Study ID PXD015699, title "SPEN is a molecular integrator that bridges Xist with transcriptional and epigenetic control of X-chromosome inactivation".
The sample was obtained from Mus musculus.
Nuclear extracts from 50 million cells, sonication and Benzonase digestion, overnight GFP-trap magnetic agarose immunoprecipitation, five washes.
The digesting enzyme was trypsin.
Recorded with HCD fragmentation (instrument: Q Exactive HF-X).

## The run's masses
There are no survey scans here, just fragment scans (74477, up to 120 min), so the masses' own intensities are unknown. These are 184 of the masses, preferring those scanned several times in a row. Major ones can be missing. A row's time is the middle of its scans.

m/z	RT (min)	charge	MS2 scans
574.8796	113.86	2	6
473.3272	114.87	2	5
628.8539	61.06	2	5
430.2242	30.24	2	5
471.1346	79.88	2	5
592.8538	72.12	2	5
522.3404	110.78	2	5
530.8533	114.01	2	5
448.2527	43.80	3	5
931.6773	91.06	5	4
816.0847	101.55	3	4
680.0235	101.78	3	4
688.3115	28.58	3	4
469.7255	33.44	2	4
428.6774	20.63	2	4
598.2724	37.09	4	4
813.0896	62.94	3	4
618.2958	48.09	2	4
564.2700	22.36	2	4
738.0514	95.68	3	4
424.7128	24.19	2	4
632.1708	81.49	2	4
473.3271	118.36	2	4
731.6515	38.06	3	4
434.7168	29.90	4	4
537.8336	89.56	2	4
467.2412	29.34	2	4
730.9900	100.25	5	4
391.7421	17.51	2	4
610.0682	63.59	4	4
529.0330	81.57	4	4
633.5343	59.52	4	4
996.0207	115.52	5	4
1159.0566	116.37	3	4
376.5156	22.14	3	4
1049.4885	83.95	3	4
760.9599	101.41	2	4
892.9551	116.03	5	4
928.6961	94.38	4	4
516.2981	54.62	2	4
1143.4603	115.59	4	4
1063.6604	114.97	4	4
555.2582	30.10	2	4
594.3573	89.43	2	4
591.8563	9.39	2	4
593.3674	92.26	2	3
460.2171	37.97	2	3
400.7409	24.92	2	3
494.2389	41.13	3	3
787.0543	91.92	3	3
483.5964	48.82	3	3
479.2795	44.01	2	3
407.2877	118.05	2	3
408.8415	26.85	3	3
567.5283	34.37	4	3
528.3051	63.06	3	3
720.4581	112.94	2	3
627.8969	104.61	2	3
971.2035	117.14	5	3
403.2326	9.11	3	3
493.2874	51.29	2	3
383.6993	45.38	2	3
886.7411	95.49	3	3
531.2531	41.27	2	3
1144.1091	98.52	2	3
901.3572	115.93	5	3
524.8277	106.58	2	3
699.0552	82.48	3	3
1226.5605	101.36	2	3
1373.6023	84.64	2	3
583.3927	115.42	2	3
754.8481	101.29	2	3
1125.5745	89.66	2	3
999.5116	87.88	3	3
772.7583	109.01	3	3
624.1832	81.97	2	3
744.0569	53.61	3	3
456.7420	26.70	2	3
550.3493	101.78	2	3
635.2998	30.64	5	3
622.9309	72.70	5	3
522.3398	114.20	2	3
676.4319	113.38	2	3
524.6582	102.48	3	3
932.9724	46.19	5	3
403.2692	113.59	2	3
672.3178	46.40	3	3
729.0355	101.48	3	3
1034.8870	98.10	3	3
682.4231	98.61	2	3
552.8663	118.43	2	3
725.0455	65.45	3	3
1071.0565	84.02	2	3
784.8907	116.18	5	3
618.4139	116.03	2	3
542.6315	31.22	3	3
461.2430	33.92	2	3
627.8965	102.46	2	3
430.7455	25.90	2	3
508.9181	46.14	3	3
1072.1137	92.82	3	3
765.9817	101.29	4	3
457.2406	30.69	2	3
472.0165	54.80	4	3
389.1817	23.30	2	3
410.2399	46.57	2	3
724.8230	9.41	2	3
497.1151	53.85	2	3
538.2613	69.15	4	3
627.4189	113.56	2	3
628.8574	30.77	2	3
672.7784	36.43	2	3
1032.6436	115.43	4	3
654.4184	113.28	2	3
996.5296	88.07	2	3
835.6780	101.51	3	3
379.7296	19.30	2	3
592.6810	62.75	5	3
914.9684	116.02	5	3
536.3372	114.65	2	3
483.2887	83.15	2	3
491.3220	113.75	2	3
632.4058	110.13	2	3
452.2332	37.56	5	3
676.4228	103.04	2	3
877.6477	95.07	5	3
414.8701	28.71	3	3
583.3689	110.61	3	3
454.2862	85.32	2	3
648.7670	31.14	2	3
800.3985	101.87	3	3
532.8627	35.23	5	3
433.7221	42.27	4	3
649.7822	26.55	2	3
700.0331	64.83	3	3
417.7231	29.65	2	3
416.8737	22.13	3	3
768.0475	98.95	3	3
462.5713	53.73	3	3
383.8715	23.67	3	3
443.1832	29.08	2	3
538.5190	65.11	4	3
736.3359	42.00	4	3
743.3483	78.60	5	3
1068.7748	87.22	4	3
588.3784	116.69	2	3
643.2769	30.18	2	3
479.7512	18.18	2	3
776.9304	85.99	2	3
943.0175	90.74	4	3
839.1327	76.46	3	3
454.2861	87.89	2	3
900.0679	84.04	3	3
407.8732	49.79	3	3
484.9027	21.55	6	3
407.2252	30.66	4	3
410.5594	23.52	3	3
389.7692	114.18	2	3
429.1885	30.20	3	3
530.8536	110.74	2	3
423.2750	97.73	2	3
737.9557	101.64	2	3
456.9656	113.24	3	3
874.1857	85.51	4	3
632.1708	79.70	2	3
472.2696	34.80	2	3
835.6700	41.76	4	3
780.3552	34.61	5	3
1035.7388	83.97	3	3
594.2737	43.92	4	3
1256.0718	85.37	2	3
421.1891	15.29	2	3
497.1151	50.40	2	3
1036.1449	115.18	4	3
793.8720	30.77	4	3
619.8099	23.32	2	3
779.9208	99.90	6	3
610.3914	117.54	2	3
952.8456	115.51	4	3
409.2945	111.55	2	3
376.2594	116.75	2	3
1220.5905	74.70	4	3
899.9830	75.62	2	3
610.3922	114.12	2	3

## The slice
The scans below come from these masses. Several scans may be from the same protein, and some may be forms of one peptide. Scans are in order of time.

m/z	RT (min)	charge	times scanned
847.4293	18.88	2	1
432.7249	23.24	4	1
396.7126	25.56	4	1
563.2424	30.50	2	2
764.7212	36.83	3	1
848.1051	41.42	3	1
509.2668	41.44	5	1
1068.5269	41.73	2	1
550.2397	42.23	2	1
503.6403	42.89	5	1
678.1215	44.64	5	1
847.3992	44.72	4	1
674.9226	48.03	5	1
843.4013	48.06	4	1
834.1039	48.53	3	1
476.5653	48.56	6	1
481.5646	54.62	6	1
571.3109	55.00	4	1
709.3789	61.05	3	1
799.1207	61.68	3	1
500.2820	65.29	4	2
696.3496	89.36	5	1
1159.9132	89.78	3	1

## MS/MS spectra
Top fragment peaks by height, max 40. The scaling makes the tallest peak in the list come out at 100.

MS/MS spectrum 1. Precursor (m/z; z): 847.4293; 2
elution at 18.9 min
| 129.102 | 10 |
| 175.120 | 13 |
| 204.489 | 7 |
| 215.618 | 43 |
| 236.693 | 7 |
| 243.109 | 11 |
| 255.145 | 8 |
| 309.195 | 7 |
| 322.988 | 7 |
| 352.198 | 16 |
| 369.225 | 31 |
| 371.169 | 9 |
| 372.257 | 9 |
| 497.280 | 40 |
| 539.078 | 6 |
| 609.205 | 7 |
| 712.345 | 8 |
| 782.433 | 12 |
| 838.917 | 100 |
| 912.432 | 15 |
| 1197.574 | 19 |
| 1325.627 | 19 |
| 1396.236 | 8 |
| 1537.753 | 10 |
Fragment matches: 175.120 is y1 +R; 369.225 is y3 +PP; 497.280 is y4 +Q; 782.433 is y6 +RE; 243.109 is b2 +NQ; 371.169 is b3 +Q; 912.432 is b7; 1197.574 is b9 +RE; 1325.627 is b10 +Q; 255.145 is y2-17; 352.198 is y3-17; 838.917 is prec-17(2+)
Candidate peptides:
1. NQQFHKEREQPPR (high)

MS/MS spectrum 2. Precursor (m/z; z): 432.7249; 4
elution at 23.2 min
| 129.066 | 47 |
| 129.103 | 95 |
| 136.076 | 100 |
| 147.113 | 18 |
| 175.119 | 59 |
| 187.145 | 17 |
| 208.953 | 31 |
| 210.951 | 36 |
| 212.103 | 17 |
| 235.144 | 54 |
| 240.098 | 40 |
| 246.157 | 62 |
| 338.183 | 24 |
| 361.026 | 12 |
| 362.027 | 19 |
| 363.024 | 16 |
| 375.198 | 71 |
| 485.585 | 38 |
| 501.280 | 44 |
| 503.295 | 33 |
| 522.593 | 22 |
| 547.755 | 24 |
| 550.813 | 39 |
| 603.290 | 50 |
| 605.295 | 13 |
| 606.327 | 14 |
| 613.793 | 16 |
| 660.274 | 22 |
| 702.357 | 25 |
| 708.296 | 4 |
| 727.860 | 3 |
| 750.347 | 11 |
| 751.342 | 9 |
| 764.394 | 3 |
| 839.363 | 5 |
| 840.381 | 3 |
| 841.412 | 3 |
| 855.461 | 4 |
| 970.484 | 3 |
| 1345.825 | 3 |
Fragment matches: 175.119 is y1 +R; 246.157 is y2 +A; 375.198 is y3 +E; 503.295 is y4 +K; 501.280 is y8(2+); 550.813 is y9(2+) +V; 606.327 is y10-17(2+); 240.098 is b2-17; 547.755 is b9-18(2+)
Candidate peptides:
1. QQQDQVDRNIKEAR (fairly high)

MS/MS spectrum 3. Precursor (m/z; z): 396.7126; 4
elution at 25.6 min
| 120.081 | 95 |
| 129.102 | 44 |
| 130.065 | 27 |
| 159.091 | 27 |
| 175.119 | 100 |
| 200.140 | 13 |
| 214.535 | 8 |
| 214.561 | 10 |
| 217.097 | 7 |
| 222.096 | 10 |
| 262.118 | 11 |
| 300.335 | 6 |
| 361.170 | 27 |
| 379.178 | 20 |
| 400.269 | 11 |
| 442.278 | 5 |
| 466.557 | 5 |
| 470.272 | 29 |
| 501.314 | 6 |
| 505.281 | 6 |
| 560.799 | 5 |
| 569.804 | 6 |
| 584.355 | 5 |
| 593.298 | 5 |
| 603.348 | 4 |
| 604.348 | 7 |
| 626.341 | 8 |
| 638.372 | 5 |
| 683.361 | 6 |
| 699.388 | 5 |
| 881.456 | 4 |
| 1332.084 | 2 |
Fragment matches: 400.269 is y3 +PRK; 501.314 is y4 +T; 638.372 is y5 +H; 881.456 is y7 +QN[Deamidated]; 505.281 is y8(2+) +K; 569.804 is y9(2+) +E; 626.341 is y10(2+) +L; 683.361 is y11(2+) +N; 129.102 is y1-18; 560.799 is y9-18(2+); 120.081 is immonium F
Candidate peptides:
1. AFNLEKQN[Deamidated]HTPRK (medium)
2. AFNLEKQ[Deamidated]NHTPRK (very low)

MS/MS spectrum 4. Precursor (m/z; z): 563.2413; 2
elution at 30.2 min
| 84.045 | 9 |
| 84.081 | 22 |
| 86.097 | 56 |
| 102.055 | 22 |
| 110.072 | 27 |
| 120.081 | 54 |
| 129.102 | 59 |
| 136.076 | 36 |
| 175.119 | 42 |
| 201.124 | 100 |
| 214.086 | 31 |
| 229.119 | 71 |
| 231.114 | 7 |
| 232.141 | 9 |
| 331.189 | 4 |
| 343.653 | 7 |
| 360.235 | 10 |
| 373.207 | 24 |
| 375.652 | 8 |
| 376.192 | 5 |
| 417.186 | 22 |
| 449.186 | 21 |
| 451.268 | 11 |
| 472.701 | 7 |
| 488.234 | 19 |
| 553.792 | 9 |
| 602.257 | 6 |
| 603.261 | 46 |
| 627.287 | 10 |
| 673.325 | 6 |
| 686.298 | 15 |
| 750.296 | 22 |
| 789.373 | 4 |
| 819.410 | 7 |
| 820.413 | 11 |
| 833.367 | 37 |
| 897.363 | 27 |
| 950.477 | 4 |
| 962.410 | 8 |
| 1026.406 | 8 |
Fragment matches: 373.207 is y3 +TSR[Label:13C(6)15N(4)]; 488.234 is y4 +D; 603.261 is y5 +D; 750.296 is y6 +M[Oxidation]; 375.652 is y6(2+); 897.363 is y7 +F; 449.186 is y7(2+); 1026.406 is y8 +E; 229.119 is b2 +VE; 686.298 is y6-64; 343.653 is y6-64(2+); 833.367 is y7-64; 417.186 is y7-64(2+); 962.410 is y8-64; 201.124 is a2; 84.045 is immonium E-18; 102.055 is immonium E; 120.081 is immonium F
Candidate peptides:
1. VEFM[Oxidation]DDTSR[Label:13C(6)15N(4)] (high)

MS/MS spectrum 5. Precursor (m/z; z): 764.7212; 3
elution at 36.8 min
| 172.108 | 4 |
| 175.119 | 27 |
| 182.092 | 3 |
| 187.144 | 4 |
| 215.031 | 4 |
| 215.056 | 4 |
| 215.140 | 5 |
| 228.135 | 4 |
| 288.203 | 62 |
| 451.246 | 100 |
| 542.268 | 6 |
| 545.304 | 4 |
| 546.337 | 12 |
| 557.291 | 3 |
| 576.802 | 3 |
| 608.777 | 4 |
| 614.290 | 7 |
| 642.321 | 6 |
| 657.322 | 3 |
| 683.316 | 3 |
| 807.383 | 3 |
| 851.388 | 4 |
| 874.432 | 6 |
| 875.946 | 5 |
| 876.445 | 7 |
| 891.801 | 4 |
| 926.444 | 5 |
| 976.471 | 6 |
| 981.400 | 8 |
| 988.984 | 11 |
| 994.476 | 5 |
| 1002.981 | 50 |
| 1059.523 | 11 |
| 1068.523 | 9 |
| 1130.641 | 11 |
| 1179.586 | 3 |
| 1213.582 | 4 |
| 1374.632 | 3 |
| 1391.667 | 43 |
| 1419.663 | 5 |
Fragment matches: 175.119 is y1 +R; 288.203 is y2 +I; 545.304 is y4 +QE; 451.246 is y7(2+) +ARE; 557.291 is y9(2+) +PD; 875.946 is y15(2+); 1068.523 is y18(2+) +QQE; 542.268 is b4; 1179.586 is b10; 1391.667 is b12 +PD; 874.432 is b15(2+) +ARE; 1002.981 is b17(2+) +QE; 1059.523 is b18(2+) +I; 657.322 is y5-17; 1374.632 is b12-17; 876.445 is y15(2+) 13C
Candidate peptides:
1. RQQEGFKGTFPDAREQEIR (fairly high)

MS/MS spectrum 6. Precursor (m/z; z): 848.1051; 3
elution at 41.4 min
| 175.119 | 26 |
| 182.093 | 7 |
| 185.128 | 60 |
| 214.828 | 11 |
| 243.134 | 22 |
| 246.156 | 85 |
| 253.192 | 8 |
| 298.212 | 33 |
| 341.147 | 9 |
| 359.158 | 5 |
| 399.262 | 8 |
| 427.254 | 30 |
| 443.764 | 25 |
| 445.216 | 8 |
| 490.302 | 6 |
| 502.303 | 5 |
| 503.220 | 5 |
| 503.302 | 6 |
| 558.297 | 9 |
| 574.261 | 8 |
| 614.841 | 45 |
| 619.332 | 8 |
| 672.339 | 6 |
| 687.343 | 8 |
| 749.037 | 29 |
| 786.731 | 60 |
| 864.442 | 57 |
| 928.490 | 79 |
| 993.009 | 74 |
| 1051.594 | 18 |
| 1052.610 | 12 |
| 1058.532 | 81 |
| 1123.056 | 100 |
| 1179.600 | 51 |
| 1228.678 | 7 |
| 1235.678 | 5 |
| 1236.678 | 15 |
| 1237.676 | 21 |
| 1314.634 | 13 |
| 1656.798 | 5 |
Fragment matches: 175.119 is y1 +R; 246.156 is y2 +A; 443.764 is y7(2+); 1228.678 is y10 +QVD; 614.841 is y10(2+); 864.442 is y14(2+); 928.490 is y15(2+) +K; 993.009 is y16(2+) +E; 1058.532 is y17(2+) +M; 1123.056 is y18(2+) +E; 749.037 is y18(3+); 1179.600 is y19(2+) +I; 786.731 is y19(3+); 185.128 is b2 +AL; 298.212 is b3 +I; 427.254 is b4 +E; 558.297 is b5 +M; 687.343 is b6 +E; 1314.634 is b11; 1656.798 is b14 +QVD; 399.262 is a4; 243.134 is internal IE; 503.220 is internal IEME
Candidate peptides:
1. ALIEMEKQQQDQVDRNIKEAR (high)

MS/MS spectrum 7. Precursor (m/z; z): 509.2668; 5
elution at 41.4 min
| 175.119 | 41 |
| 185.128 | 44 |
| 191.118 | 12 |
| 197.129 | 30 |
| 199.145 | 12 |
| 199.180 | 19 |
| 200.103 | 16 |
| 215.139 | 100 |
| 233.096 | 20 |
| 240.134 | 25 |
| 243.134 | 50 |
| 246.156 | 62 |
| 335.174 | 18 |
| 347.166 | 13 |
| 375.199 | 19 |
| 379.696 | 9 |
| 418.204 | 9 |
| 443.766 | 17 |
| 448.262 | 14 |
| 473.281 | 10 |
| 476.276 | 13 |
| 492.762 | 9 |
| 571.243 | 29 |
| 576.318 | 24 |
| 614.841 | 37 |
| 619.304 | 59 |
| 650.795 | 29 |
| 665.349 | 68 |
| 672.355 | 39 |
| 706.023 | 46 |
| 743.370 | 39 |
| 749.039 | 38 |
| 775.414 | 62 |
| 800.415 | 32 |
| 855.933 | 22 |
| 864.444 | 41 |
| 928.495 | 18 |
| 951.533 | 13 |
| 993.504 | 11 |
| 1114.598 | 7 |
The same neutral mass as scan 6, at another charge and at about the same time. Shared peaks include that scan's b2, y1, y2, y7(2+), y10(2+), y14(2+), y15(2+) and y18(3+).
Fragment matches: 175.119 is y1 +R; 246.156 is y2 +A; 375.199 is y3 +E; 443.766 is y7(2+); 614.841 is y10(2+) +QVD; 672.355 is y11(2+) +D; 800.415 is y13(2+) +QQ; 864.444 is y14(2+) +Q; 928.495 is y15(2+) +K; 706.023 is y17(3+) +ME; 749.039 is y18(3+) +E; 185.128 is b2 +AL; 492.762 is y8-17(2+); 855.933 is y14-17(2+)
Candidate peptides:
1. ALIEMEKQQQDQVDRNIKEAR (high)

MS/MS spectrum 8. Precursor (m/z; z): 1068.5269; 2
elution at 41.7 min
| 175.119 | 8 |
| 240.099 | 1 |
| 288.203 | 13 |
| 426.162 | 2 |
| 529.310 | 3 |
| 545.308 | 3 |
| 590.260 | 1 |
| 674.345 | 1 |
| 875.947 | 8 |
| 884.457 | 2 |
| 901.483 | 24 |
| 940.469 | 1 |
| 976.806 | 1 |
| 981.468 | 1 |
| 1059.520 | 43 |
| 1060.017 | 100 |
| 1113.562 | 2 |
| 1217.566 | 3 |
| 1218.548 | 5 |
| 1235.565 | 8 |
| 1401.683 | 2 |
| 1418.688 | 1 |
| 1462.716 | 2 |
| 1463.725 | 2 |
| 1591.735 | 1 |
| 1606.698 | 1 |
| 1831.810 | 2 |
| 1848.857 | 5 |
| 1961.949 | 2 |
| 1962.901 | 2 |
Against scan 5, the neutral mass is about 156.10 Da lighter. Recurring here: that scan's y1, y2, y4 and y15(2+). Moved by the same mass, divided by the ion's charge: scan 5's b12 to 1235.565 (b11 here), b18(2+) to 981.468 (b17(2+) here).
Fragment matches: 175.119 is y1 +R; 288.203 is y2 +I; 545.308 is y4 +QE; 674.345 is y5 +E; 901.483 is y7 +AR; 1113.562 is y9 +PD; 1418.688 is y12 +GTF; 875.947 is y15(2+) +GFK; 940.469 is y16(2+) +E; 590.260 is b5; 1235.565 is b11; 1462.716 is b13 +AR; 1591.735 is b14 +E; 1848.857 is b16 +QE; 1961.949 is b17 +I; 981.468 is b17(2+); 884.457 is y7-17; 1401.683 is y12-17; 240.099 is b2-17; 426.162 is b4-17; 1217.566 is b11-18; 1218.548 is b11-17; 1831.810 is b16-17; 1059.520 is prec-18(2+); 1060.017 is prec-17(2+); 1463.725 is b13 13C
Candidate peptides:
1. QQEGFKGTFPDAREQEIR (high)

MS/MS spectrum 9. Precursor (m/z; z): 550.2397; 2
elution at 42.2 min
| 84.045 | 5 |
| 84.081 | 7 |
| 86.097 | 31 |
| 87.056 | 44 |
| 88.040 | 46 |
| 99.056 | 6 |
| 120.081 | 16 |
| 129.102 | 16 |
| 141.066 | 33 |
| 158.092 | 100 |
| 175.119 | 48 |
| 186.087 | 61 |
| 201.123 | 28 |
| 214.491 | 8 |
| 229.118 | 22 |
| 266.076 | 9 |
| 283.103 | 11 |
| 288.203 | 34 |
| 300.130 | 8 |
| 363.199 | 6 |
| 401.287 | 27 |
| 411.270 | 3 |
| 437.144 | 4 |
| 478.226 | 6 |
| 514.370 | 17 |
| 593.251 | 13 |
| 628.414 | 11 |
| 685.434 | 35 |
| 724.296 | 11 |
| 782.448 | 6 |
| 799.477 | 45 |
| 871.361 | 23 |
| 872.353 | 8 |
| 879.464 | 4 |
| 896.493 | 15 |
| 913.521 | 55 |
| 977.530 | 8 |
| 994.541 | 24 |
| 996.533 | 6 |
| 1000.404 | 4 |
Compared with scan 4, the neutral mass is about 26.00 Da lighter. The peaks in common include scan 4's b2. Shifted by that mass: that scan's y6 to 724.296, y7 to 871.361, y8 to 1000.404.
Fragment matches: 175.119 is y1 +R; 363.199 is y3 +TS; 478.226 is y4 +D; 593.251 is y5 +D; 724.296 is y6 +M; 871.361 is y7 +F; 1000.404 is y8 +E; 229.118 is b2 +VE; 158.092 is y1-17; 201.123 is a2; 84.045 is immonium E-18; 88.040 is immonium D; 120.081 is immonium F
Candidate peptides:
1. VEFMDDTSR (high)
Likely also present: NANNGNLLLR/2 at m/z 549.80, with 186.087 is b2; 288.203 is y2; 300.130 is b3; 401.287 is y3; 514.370 is y4; 628.414 is y5; 685.434 is y6; 799.477 is y7; 913.521 is y8

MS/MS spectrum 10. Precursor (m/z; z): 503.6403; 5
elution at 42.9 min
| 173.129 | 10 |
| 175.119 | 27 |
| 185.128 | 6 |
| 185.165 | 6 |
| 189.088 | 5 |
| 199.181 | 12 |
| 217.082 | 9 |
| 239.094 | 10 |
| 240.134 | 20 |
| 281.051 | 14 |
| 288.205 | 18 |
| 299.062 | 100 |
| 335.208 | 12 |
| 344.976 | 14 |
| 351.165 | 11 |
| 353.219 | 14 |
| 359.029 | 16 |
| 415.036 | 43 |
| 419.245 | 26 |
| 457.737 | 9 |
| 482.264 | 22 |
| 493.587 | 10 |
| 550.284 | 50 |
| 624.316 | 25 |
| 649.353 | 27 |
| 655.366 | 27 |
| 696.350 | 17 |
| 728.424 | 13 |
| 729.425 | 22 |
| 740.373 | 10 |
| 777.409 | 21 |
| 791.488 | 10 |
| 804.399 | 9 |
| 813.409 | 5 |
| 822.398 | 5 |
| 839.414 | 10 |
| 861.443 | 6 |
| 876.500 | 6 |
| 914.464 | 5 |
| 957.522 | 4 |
Fragment matches: 175.119 is y1 +R; 419.245 is y3 +LM; 550.284 is y4 +M; 649.353 is y5 +V; 777.409 is y6 +Q; 914.464 is y7 +H; 457.737 is y7(2+); 493.587 is y12(3+); 804.399 is y13(2+) +E; 240.134 is b2-18; 353.219 is b3-18; 482.264 is b4-18
Candidate peptides:
1. EKLEMEM[Oxidation]EAARHEHQVMLMR (low)
2. EKLEM[Oxidation]EMEAARHEHQVMLMR (very low)

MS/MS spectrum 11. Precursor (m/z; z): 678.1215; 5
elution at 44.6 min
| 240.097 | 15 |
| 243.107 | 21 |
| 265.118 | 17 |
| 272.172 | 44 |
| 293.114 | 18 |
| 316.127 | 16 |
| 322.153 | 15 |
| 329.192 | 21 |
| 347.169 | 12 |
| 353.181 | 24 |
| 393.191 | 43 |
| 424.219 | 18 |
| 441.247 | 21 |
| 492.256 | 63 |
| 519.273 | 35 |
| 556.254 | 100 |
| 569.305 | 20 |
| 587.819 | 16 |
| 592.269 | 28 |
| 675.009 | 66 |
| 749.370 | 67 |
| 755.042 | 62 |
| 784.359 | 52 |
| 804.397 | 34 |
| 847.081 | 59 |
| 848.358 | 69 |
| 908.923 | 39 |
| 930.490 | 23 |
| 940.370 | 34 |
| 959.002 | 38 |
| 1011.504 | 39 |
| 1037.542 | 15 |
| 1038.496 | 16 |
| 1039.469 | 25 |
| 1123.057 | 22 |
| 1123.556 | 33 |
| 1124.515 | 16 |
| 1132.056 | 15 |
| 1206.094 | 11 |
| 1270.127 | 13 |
Fragment matches: 322.153 is y2 +M[Oxidation]R; 393.191 is y3 +A; 556.254 is y4 +Y; 848.358 is y6 +YE; 243.107 is b2 +NQ; 1011.504 is b16(2+); 1132.056 is b19(2+) +PGS; 755.042 is b19(3+); 847.081 is b21(3+) +FE; 329.192 is y3-64; 492.256 is y4-64; 784.359 is y6-64; 1123.057 is b19-18(2+); 347.169 is internal FAQ; 1123.556 is b19-18(2+) 13C
Candidate peptides:
1. NQQFHKEREQPPRFAQPGSFEYEYAM[Oxidation]R (fairly high)

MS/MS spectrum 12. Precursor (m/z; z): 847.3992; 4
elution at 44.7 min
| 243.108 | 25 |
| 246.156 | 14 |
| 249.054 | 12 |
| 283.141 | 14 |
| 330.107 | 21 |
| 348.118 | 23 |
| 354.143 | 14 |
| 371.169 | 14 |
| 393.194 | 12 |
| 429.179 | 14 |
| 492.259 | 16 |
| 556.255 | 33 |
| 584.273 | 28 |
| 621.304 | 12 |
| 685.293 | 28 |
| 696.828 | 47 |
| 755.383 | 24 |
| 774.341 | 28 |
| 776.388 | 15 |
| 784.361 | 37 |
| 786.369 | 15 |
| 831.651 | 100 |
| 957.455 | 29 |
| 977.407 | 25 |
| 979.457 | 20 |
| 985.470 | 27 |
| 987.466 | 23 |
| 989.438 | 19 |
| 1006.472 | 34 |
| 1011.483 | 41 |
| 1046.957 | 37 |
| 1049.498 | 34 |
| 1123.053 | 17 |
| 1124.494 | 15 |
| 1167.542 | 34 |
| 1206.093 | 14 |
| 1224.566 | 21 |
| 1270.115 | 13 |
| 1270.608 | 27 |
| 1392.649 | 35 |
Same neutral mass as scan 11, at another charge and at about the same time. Shared peaks include that scan's b2, y3 and y4.
Fragment matches: 393.194 is y3 +AM[Oxidation]R; 556.255 is y4 +Y; 685.293 is y5 +E; 977.407 is y7 +EY; 1124.494 is y8 +F; 243.108 is b2 +NQ; 371.169 is b3 +Q; 1270.115 is b21(2+); 492.259 is y4-64; 621.304 is y5-64; 784.361 is y6-64; 774.341 is y13-17(2+); 354.143 is b3-17; 1123.053 is b19-18(2+); 283.141 is internal QPG; 1270.608 is b21(2+) 13C
Candidate peptides:
1. NQQFHKEREQPPRFAQPGSFEYEYAM[Oxidation]R (fairly high)

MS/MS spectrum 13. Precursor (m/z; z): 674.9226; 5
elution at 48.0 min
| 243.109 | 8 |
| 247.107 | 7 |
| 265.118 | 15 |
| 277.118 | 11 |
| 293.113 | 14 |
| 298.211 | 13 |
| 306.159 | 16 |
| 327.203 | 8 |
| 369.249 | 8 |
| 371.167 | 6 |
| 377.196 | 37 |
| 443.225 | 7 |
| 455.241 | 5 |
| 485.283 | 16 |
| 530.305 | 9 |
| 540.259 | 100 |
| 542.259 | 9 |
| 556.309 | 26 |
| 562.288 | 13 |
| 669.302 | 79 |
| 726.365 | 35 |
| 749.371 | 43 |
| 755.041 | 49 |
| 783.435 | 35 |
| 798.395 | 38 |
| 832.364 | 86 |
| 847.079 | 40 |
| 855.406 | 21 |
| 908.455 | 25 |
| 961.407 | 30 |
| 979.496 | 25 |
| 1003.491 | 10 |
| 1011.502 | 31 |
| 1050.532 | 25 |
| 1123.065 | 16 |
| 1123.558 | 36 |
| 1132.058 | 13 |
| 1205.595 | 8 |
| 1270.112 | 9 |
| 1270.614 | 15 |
Against scan 12, this peptide measures about 15.99 Da lighter. Shared peaks include scan 12's b2, b3 and b21(2+). Shifted by that mass: that scan's y3 to 377.196, y4 to 540.259, y5 to 669.302, y7 to 961.407.
Fragment matches: 306.159 is y2 +MR; 377.196 is y3 +A; 540.259 is y4 +Y; 669.302 is y5 +E; 832.364 is y6 +Y; 961.407 is y7 +E; 243.109 is b2 +NQ; 371.167 is b3 +Q; 1011.502 is b16(2+); 1132.058 is b19(2+) +PGS; 755.041 is b19(3+); 1205.595 is b20(2+) +F; 1270.112 is b21(2+) +E; 847.079 is b21(3+); 265.118 is internal EY-28; 277.118 is internal FE; 293.113 is internal EY; 1270.614 is b21(2+) 13C
Candidate peptides:
1. NQQFHKEREQPPRFAQPGSFEYEYAMR (fairly high)
Likely also present: ALIAAQYSGAQVR/2 at m/z 674.37, with 298.211 is b3; 369.249 is b4; 530.305 is y5; 908.455 is y8; 979.496 is y9; 1050.532 is y10

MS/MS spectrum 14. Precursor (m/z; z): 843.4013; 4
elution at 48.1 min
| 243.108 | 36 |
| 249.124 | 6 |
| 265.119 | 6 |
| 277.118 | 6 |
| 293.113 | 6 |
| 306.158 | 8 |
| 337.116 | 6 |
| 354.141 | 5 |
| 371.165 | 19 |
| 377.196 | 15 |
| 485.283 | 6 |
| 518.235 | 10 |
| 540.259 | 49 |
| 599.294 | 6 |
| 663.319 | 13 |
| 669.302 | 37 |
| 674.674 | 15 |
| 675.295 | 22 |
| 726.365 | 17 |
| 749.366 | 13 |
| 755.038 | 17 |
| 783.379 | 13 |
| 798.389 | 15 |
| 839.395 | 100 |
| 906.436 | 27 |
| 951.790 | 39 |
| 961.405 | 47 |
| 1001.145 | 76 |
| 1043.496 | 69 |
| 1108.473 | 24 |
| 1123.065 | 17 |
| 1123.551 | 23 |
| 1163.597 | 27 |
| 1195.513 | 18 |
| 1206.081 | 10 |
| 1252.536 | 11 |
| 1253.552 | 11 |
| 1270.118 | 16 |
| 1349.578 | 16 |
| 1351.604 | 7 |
Same neutral mass as scan 13, in a different charge state and at about the same time. The peaks in common include that scan's b3, b19(3+), b21(2+), y2, y3, y4, y5 and y7.
Fragment matches: 306.158 is y2 +MR; 377.196 is y3 +A; 540.259 is y4 +Y; 669.302 is y5 +E; 961.405 is y7 +EY; 1108.473 is y8 +F; 1195.513 is y9 +S; 1252.536 is y10 +G; 1349.578 is y11 +P; 675.295 is y11(2+); 951.790 is y23(3+); 1043.496 is y25(3+) +QF; 243.108 is b2 +NQ; 371.165 is b3 +Q; 518.235 is b4 +F; 783.379 is b6 +HK; 599.294 is b9(2+) +ERE; 663.319 is b10(2+) +Q; 674.674 is b16(3+); 755.038 is b19(3+) +PGS; 1270.118 is b21(2+) +FE; 354.141 is b3-17; 1123.065 is b19-18(2+); 1123.551 is b19-17(2+); 249.124 is internal FE-28; 265.119 is internal EY-28; 277.118 is internal FE; 293.113 is internal EY
Candidate peptides:
1. NQQFHKEREQPPRFAQPGSFEYEYAMR (high)

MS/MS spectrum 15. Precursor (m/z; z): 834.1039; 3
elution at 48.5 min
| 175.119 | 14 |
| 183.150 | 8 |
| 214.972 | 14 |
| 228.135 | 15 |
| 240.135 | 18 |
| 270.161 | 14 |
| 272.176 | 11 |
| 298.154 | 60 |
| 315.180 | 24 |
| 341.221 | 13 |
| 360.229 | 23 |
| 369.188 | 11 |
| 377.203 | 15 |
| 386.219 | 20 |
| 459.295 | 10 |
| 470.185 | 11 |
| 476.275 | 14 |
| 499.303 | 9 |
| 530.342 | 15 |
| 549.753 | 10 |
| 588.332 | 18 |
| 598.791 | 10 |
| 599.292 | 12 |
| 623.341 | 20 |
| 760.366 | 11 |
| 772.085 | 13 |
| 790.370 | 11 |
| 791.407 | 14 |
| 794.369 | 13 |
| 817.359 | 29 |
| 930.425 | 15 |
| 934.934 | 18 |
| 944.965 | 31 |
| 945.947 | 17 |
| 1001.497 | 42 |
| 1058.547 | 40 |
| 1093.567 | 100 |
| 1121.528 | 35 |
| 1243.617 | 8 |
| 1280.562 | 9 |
Fragment matches: 530.342 is y4; 944.965 is y15(2+); 1093.567 is y18(2+) +ALI; 315.180 is b2 +WK; 386.219 is b3 +A; 499.303 is b4 +L; 298.154 is b2-17; 369.188 is b3-17; 228.135 is internal QV
Candidate peptides:
1. WKALIEMEKQQQDQVDRNIK (fairly high)

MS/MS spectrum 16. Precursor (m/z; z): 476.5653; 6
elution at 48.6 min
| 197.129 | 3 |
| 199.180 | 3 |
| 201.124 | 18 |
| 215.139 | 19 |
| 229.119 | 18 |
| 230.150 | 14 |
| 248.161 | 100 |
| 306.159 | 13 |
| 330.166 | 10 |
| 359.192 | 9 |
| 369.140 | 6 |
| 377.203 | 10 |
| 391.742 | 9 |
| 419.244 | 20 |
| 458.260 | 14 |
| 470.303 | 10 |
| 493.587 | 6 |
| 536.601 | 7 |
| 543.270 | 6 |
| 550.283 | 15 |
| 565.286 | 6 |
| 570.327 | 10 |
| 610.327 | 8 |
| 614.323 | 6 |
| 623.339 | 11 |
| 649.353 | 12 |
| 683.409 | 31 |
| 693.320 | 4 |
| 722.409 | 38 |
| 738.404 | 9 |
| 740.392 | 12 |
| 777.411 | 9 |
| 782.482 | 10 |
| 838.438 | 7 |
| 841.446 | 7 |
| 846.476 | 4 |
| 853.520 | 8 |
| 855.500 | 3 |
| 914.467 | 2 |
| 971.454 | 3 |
Fragment matches: 306.159 is y2 +MR; 419.244 is y3 +L; 550.283 is y4 +M; 649.353 is y5 +V; 777.411 is y6 +Q; 914.467 is y7 +H; 493.587 is y12(3+); 536.601 is y13(3+) +E; 614.323 is b5; 693.320 is b17(3+); 838.438 is b7-18
Candidate peptides:
1. EAREKLEMEMEAARHEHQVMLMR (fairly high)

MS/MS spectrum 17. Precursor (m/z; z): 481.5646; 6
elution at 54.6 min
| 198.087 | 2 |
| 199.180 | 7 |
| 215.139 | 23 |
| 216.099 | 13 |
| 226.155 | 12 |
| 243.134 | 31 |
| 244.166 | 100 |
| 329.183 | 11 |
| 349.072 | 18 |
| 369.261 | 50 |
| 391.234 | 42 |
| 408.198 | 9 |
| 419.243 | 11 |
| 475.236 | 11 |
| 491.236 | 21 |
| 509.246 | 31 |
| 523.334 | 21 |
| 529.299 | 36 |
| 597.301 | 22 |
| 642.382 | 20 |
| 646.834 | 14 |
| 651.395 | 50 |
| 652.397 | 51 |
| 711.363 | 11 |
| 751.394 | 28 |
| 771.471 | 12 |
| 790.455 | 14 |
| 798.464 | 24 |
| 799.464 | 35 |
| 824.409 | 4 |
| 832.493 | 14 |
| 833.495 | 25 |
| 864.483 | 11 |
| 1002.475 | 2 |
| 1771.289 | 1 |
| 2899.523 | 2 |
Fragment matches: 419.243 is y3 +LMR; 475.236 is y7(2+); 597.301 is y9(2+) +ML; 646.834 is y10(2+) +V; 243.134 is b2 +LE; 215.139 is a2
Candidate peptides:
1. LEMEMEAARHEHQVMLMRQDLMR (low)
Likely also present: RIVPGQFLAVDPK/3 at m/z 480.62, with 244.166 is y2; 369.261 is b3; 523.334 is b5; 529.299 is y5; 642.382 is y6; 651.395 is b6; 798.464 is b7

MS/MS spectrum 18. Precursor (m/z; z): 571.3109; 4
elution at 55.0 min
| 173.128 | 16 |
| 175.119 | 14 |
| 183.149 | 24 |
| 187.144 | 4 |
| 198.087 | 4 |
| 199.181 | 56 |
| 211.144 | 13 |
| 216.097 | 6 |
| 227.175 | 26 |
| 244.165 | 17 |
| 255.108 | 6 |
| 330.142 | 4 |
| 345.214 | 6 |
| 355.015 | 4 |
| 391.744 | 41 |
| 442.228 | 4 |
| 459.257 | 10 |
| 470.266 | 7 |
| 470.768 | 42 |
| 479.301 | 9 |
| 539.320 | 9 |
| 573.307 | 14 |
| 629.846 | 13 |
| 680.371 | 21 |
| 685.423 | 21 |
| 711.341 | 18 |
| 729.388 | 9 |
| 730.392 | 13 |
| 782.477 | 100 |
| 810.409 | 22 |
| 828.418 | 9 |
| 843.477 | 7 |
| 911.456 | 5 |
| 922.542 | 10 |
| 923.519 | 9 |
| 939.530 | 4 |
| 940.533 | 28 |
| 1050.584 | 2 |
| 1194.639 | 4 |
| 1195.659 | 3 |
Fragment matches: 175.119 is y1 +R; 573.307 is y9(2+); 629.846 is y10(2+) +L; 680.371 is y11(2+) +T; 711.341 is b7; 810.409 is b8 +V
Candidate peptides:
1. GPVREGDVLTLLESEREARR (fairly high)

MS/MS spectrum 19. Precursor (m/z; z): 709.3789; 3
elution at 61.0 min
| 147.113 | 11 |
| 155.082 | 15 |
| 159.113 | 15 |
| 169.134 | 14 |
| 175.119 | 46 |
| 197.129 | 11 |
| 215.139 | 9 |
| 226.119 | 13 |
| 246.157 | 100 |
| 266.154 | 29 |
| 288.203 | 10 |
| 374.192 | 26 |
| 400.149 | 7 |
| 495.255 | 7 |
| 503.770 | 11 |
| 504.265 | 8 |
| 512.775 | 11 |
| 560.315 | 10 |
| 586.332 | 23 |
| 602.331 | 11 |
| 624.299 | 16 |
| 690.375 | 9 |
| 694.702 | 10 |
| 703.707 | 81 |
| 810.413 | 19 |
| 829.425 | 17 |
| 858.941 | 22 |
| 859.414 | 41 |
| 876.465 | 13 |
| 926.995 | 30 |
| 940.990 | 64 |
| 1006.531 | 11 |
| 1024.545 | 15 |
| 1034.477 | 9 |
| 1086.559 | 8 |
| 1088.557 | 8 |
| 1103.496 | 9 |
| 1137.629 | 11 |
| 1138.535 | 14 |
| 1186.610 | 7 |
Compared with scan 18, this peptide measures about 156.10 Da lighter. The peaks in common include that scan's b8 and y1. Moved by the same mass, divided by the ion's charge: scan 18's y9(2+) to 495.255 (y8(2+) here).
Fragment matches: 175.119 is y1 +R; 246.157 is y2 +A; 266.154 is y4(2+) +RE; 374.192 is y6(2+) +SE; 495.255 is y8(2+) +LE; 858.941 is y15(2+); 155.082 is b2 +GP; 810.413 is b8; 1024.545 is b10 +LT; 512.775 is b10(2+); 1137.629 is b11 +L; 690.375 is b13(2+) +LE; 876.465 is b16(2+) +SER; 940.990 is b17(2+) +E; 1186.610 is y10-17; 1006.531 is b10-18; 503.770 is b10-18(2+); 504.265 is b10-17(2+); 560.315 is b11-18(2+); 703.707 is prec-17(3+); 169.134 is internal PV-28; 197.129 is internal PV; 215.139 is internal LT
Candidate peptides:
1. GPVREGDVLTLLESEREAR (high)

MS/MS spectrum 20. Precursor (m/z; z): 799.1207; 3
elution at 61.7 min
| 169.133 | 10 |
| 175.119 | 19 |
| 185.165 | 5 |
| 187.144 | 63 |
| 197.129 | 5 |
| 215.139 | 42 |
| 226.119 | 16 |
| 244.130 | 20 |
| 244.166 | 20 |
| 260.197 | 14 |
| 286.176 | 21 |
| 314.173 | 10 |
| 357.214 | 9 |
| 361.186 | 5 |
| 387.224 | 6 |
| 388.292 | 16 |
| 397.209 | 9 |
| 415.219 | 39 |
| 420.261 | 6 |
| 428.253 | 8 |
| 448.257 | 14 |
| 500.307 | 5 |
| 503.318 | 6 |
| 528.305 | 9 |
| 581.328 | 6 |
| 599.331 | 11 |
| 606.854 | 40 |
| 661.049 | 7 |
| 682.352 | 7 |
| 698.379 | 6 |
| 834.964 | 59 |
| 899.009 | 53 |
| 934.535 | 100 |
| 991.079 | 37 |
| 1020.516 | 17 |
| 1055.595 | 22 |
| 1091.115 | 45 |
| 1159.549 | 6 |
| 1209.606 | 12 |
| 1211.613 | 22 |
Fragment matches: 175.119 is y1 +R; 606.854 is y10(2+); 834.964 is y14(2+); 899.009 is y15(2+) +K; 934.535 is y16(2+) +A; 991.079 is y17(2+) +I; 1055.595 is y18(2+) +E; 1091.115 is y19(2+) +A; 215.139 is b2 +TL; 286.176 is b3 +A; 415.219 is b4 +E; 528.305 is b5 +I; 197.129 is b2-18; 397.209 is b4-18; 581.328 is b6-18; 187.144 is a2; 387.224 is a4; 500.307 is a5; 314.173 is internal LAE; 357.214 is internal KVE; 428.253 is internal AKVE
Candidate peptides:
1. TLAEIAKVELDNMPLRGKQLR (fairly high)

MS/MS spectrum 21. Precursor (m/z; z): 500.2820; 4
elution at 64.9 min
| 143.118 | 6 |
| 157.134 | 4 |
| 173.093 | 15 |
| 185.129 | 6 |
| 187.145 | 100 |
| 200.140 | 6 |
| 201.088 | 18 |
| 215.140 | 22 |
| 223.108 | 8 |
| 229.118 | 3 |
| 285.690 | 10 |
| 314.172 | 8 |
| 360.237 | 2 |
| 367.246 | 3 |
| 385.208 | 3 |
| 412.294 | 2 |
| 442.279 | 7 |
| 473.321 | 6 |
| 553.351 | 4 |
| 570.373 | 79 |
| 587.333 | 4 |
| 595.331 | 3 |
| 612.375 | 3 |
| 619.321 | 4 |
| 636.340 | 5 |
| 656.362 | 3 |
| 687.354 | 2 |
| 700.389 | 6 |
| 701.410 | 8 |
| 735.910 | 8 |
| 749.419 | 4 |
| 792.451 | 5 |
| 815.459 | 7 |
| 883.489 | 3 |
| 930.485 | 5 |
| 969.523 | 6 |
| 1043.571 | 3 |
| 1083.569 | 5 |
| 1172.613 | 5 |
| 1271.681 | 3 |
Compared with scan 20, the neutral mass is about 397.24 Da lighter. Shared peaks include that scan's b2. Moved by the same mass, divided by the ion's charge: scan 20's y14(2+) to 636.340 (y11(2+) here), y15(2+) to 700.389 (y12(2+) here), y16(2+) to 735.910 (y13(2+) here), y17(2+) to 792.451 (y14(2+) here).
Fragment matches: 360.237 is y3 +RGK; 473.321 is y4 +L; 570.373 is y5 +P; 285.690 is y5(2+); 701.410 is y6 +M; 815.459 is y7 +N; 930.485 is y8 +D; 1043.571 is y9 +L; 1172.613 is y10 +E; 1271.681 is y11 +V; 636.340 is y11(2+); 700.389 is y12(2+) +K; 735.910 is y13(2+) +A; 792.451 is y14(2+) +I; 595.331 is y16(3+) +AE; 215.140 is b2 +TL; 553.351 is y5-17; 883.489 is y16-18(2+); 187.145 is a2; 157.134 is internal LA-28; 173.093 is internal AE-28; 185.129 is internal LA; 200.140 is internal AK; 201.088 is internal AE; 229.118 is internal VE; 314.172 is internal LAE; 367.246 is internal PLR; 385.208 is internal AEIA; 412.294 is internal IAKV
Candidate peptides:
1. TLAEIAKVELDNMPLRGK (high)

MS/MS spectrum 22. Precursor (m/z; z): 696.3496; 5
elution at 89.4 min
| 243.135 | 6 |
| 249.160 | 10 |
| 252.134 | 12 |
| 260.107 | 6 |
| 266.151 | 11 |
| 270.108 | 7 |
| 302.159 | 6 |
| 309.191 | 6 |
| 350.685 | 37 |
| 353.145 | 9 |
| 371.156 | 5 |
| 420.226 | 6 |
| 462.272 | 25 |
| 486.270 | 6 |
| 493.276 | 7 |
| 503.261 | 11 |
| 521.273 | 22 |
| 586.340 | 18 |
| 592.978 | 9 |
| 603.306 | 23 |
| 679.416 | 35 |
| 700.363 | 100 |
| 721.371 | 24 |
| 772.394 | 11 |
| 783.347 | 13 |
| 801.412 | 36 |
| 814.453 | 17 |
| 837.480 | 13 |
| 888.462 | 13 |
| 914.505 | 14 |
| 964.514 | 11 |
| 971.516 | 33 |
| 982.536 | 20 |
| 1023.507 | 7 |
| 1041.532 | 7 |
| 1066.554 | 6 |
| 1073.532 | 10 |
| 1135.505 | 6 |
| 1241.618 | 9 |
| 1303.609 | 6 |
Fragment matches: 603.306 is y5; 302.159 is y5(2+); 700.363 is y6 +P; 350.685 is y6(2+); 801.412 is y7 +T; 914.505 is y8 +L; 971.516 is y9 +G; 260.107 is b3 +GAM; 721.371 is b8; 252.134 is internal PPG; 266.151 is internal PPA; 270.108 is internal PDG; 371.156 is internal PDGT; 420.226 is internal PAPPG; 462.272 is internal PPAPV; 521.273 is internal PPGTPA
Candidate peptides:
1. GAMPPAPVPPGTPAPPGPATMMPDGTLGLTPPTTER (fairly high)

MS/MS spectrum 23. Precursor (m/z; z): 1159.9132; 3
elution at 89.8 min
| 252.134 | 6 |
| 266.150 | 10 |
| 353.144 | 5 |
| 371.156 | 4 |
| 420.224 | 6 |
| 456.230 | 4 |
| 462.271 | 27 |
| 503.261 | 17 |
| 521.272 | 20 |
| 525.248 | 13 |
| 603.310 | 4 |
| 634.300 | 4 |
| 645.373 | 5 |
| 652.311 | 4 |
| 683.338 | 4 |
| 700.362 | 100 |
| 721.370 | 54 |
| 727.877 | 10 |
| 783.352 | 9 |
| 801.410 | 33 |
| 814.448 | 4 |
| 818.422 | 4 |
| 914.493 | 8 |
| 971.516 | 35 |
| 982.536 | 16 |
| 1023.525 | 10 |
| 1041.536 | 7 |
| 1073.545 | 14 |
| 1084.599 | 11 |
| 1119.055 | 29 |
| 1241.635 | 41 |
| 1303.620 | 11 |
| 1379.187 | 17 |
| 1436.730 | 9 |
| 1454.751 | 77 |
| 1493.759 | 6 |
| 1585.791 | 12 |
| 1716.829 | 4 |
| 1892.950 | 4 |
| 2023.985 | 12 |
Same neutral mass as scan 22, in a different charge state and at about the same time. The peaks in common include scan 22's b8, y5, y6, y7, y8 and y9.
Fragment matches: 603.310 is y5; 700.362 is y6 +P; 801.410 is y7 +T; 914.493 is y8 +L; 971.516 is y9 +G; 1084.599 is y10 +L; 1454.751 is y14; 727.877 is y14(2+); 1585.791 is y15 +M; 1716.829 is y16 +M; 1119.055 is y22(2+); 1379.187 is y28(2+); 525.248 is b6; 721.370 is b8 +PV; 818.422 is b9 +P; 1073.545 is b12 +PGT; 1241.635 is b14 +PA; 1892.950 is b21; 2023.985 is b22 +M; 683.338 is y6-17; 1436.730 is y14-18; 252.134 is internal PPG; 266.150 is internal PPA; 371.156 is internal PDGT; 420.224 is internal PAPPG; 462.271 is internal PPAPV; 521.272 is internal PPGTPA
Candidate peptides:
1. GAMPPAPVPPGTPAPPGPATMMPDGTLGLTPPTTER (fairly high)

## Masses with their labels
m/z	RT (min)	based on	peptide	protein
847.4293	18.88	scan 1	NQQFHKEREQPPR	Nono
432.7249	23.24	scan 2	QQQDQVDRNIKEAR	Nono
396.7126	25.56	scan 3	AFNLEKQN[Deamidated]HTPRK (site uncertain)	Nono
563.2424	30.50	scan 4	VEFM[Oxidation]DDTSR[Label:13C(6)15N(4)]	Rps28
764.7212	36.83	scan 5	RQQEGFKGTFPDAREQEIR	Nono
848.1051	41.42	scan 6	ALIEMEKQQQDQVDRNIKEAR	Nono
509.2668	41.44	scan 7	ALIEMEKQQQDQVDRNIKEAR	Nono
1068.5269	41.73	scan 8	QQEGFKGTFPDAREQEIR	Nono
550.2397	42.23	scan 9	VEFMDDTSR	Rps28
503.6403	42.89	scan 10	EKLEMEM[Oxidation]EAARHEHQVMLMR (site uncertain)	Nono
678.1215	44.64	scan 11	NQQFHKEREQPPRFAQPGSFEYEYAM[Oxidation]R	Nono
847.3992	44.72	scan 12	NQQFHKEREQPPRFAQPGSFEYEYAM[Oxidation]R	Nono
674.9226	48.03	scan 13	NQQFHKEREQPPRFAQPGSFEYEYAMR	Nono
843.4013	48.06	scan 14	NQQFHKEREQPPRFAQPGSFEYEYAMR	Nono
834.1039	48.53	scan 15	WKALIEMEKQQQDQVDRNIK	Nono
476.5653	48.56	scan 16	EAREKLEMEMEAARHEHQVMLMR	Nono
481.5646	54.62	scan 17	LEMEMEAARHEHQVMLMRQDLMR (uncertain)	Nono, if the peptide is right
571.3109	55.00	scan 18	GPVREGDVLTLLESEREARR	Rps28
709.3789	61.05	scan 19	GPVREGDVLTLLESEREAR	Rps28
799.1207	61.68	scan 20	TLAEIAKVELDNMPLRGKQLR	Nono
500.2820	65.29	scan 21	TLAEIAKVELDNMPLRGK	Nono
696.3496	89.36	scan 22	GAMPPAPVPPGTPAPPGPATMMPDGTLGLTPPTTER	Nono
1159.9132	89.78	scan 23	GAMPPAPVPPGTPAPPGPATMMPDGTLGLTPPTTER	Nono

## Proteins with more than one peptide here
- Scans 1, 2, 3, 5, 6, 7, 8, 10, 11, 12, 13, 14, 15, 16, 20, 21, 22 and 23: 13 peptides of Non-POU domain-containing octamer-binding protein (Nono, Q99K48). These scans cover residues 6-18, 122-142, 246-315, 367-385 and 401-436 of its 473 residues. Scan 17 may belong here too.
- Scans 4, 9, 18 and 19: 3 peptides of Small ribosomal subunit protein eS28 (Rps28, P62858). These scans cover residues 32-40 and 48-67 of its 69 residues.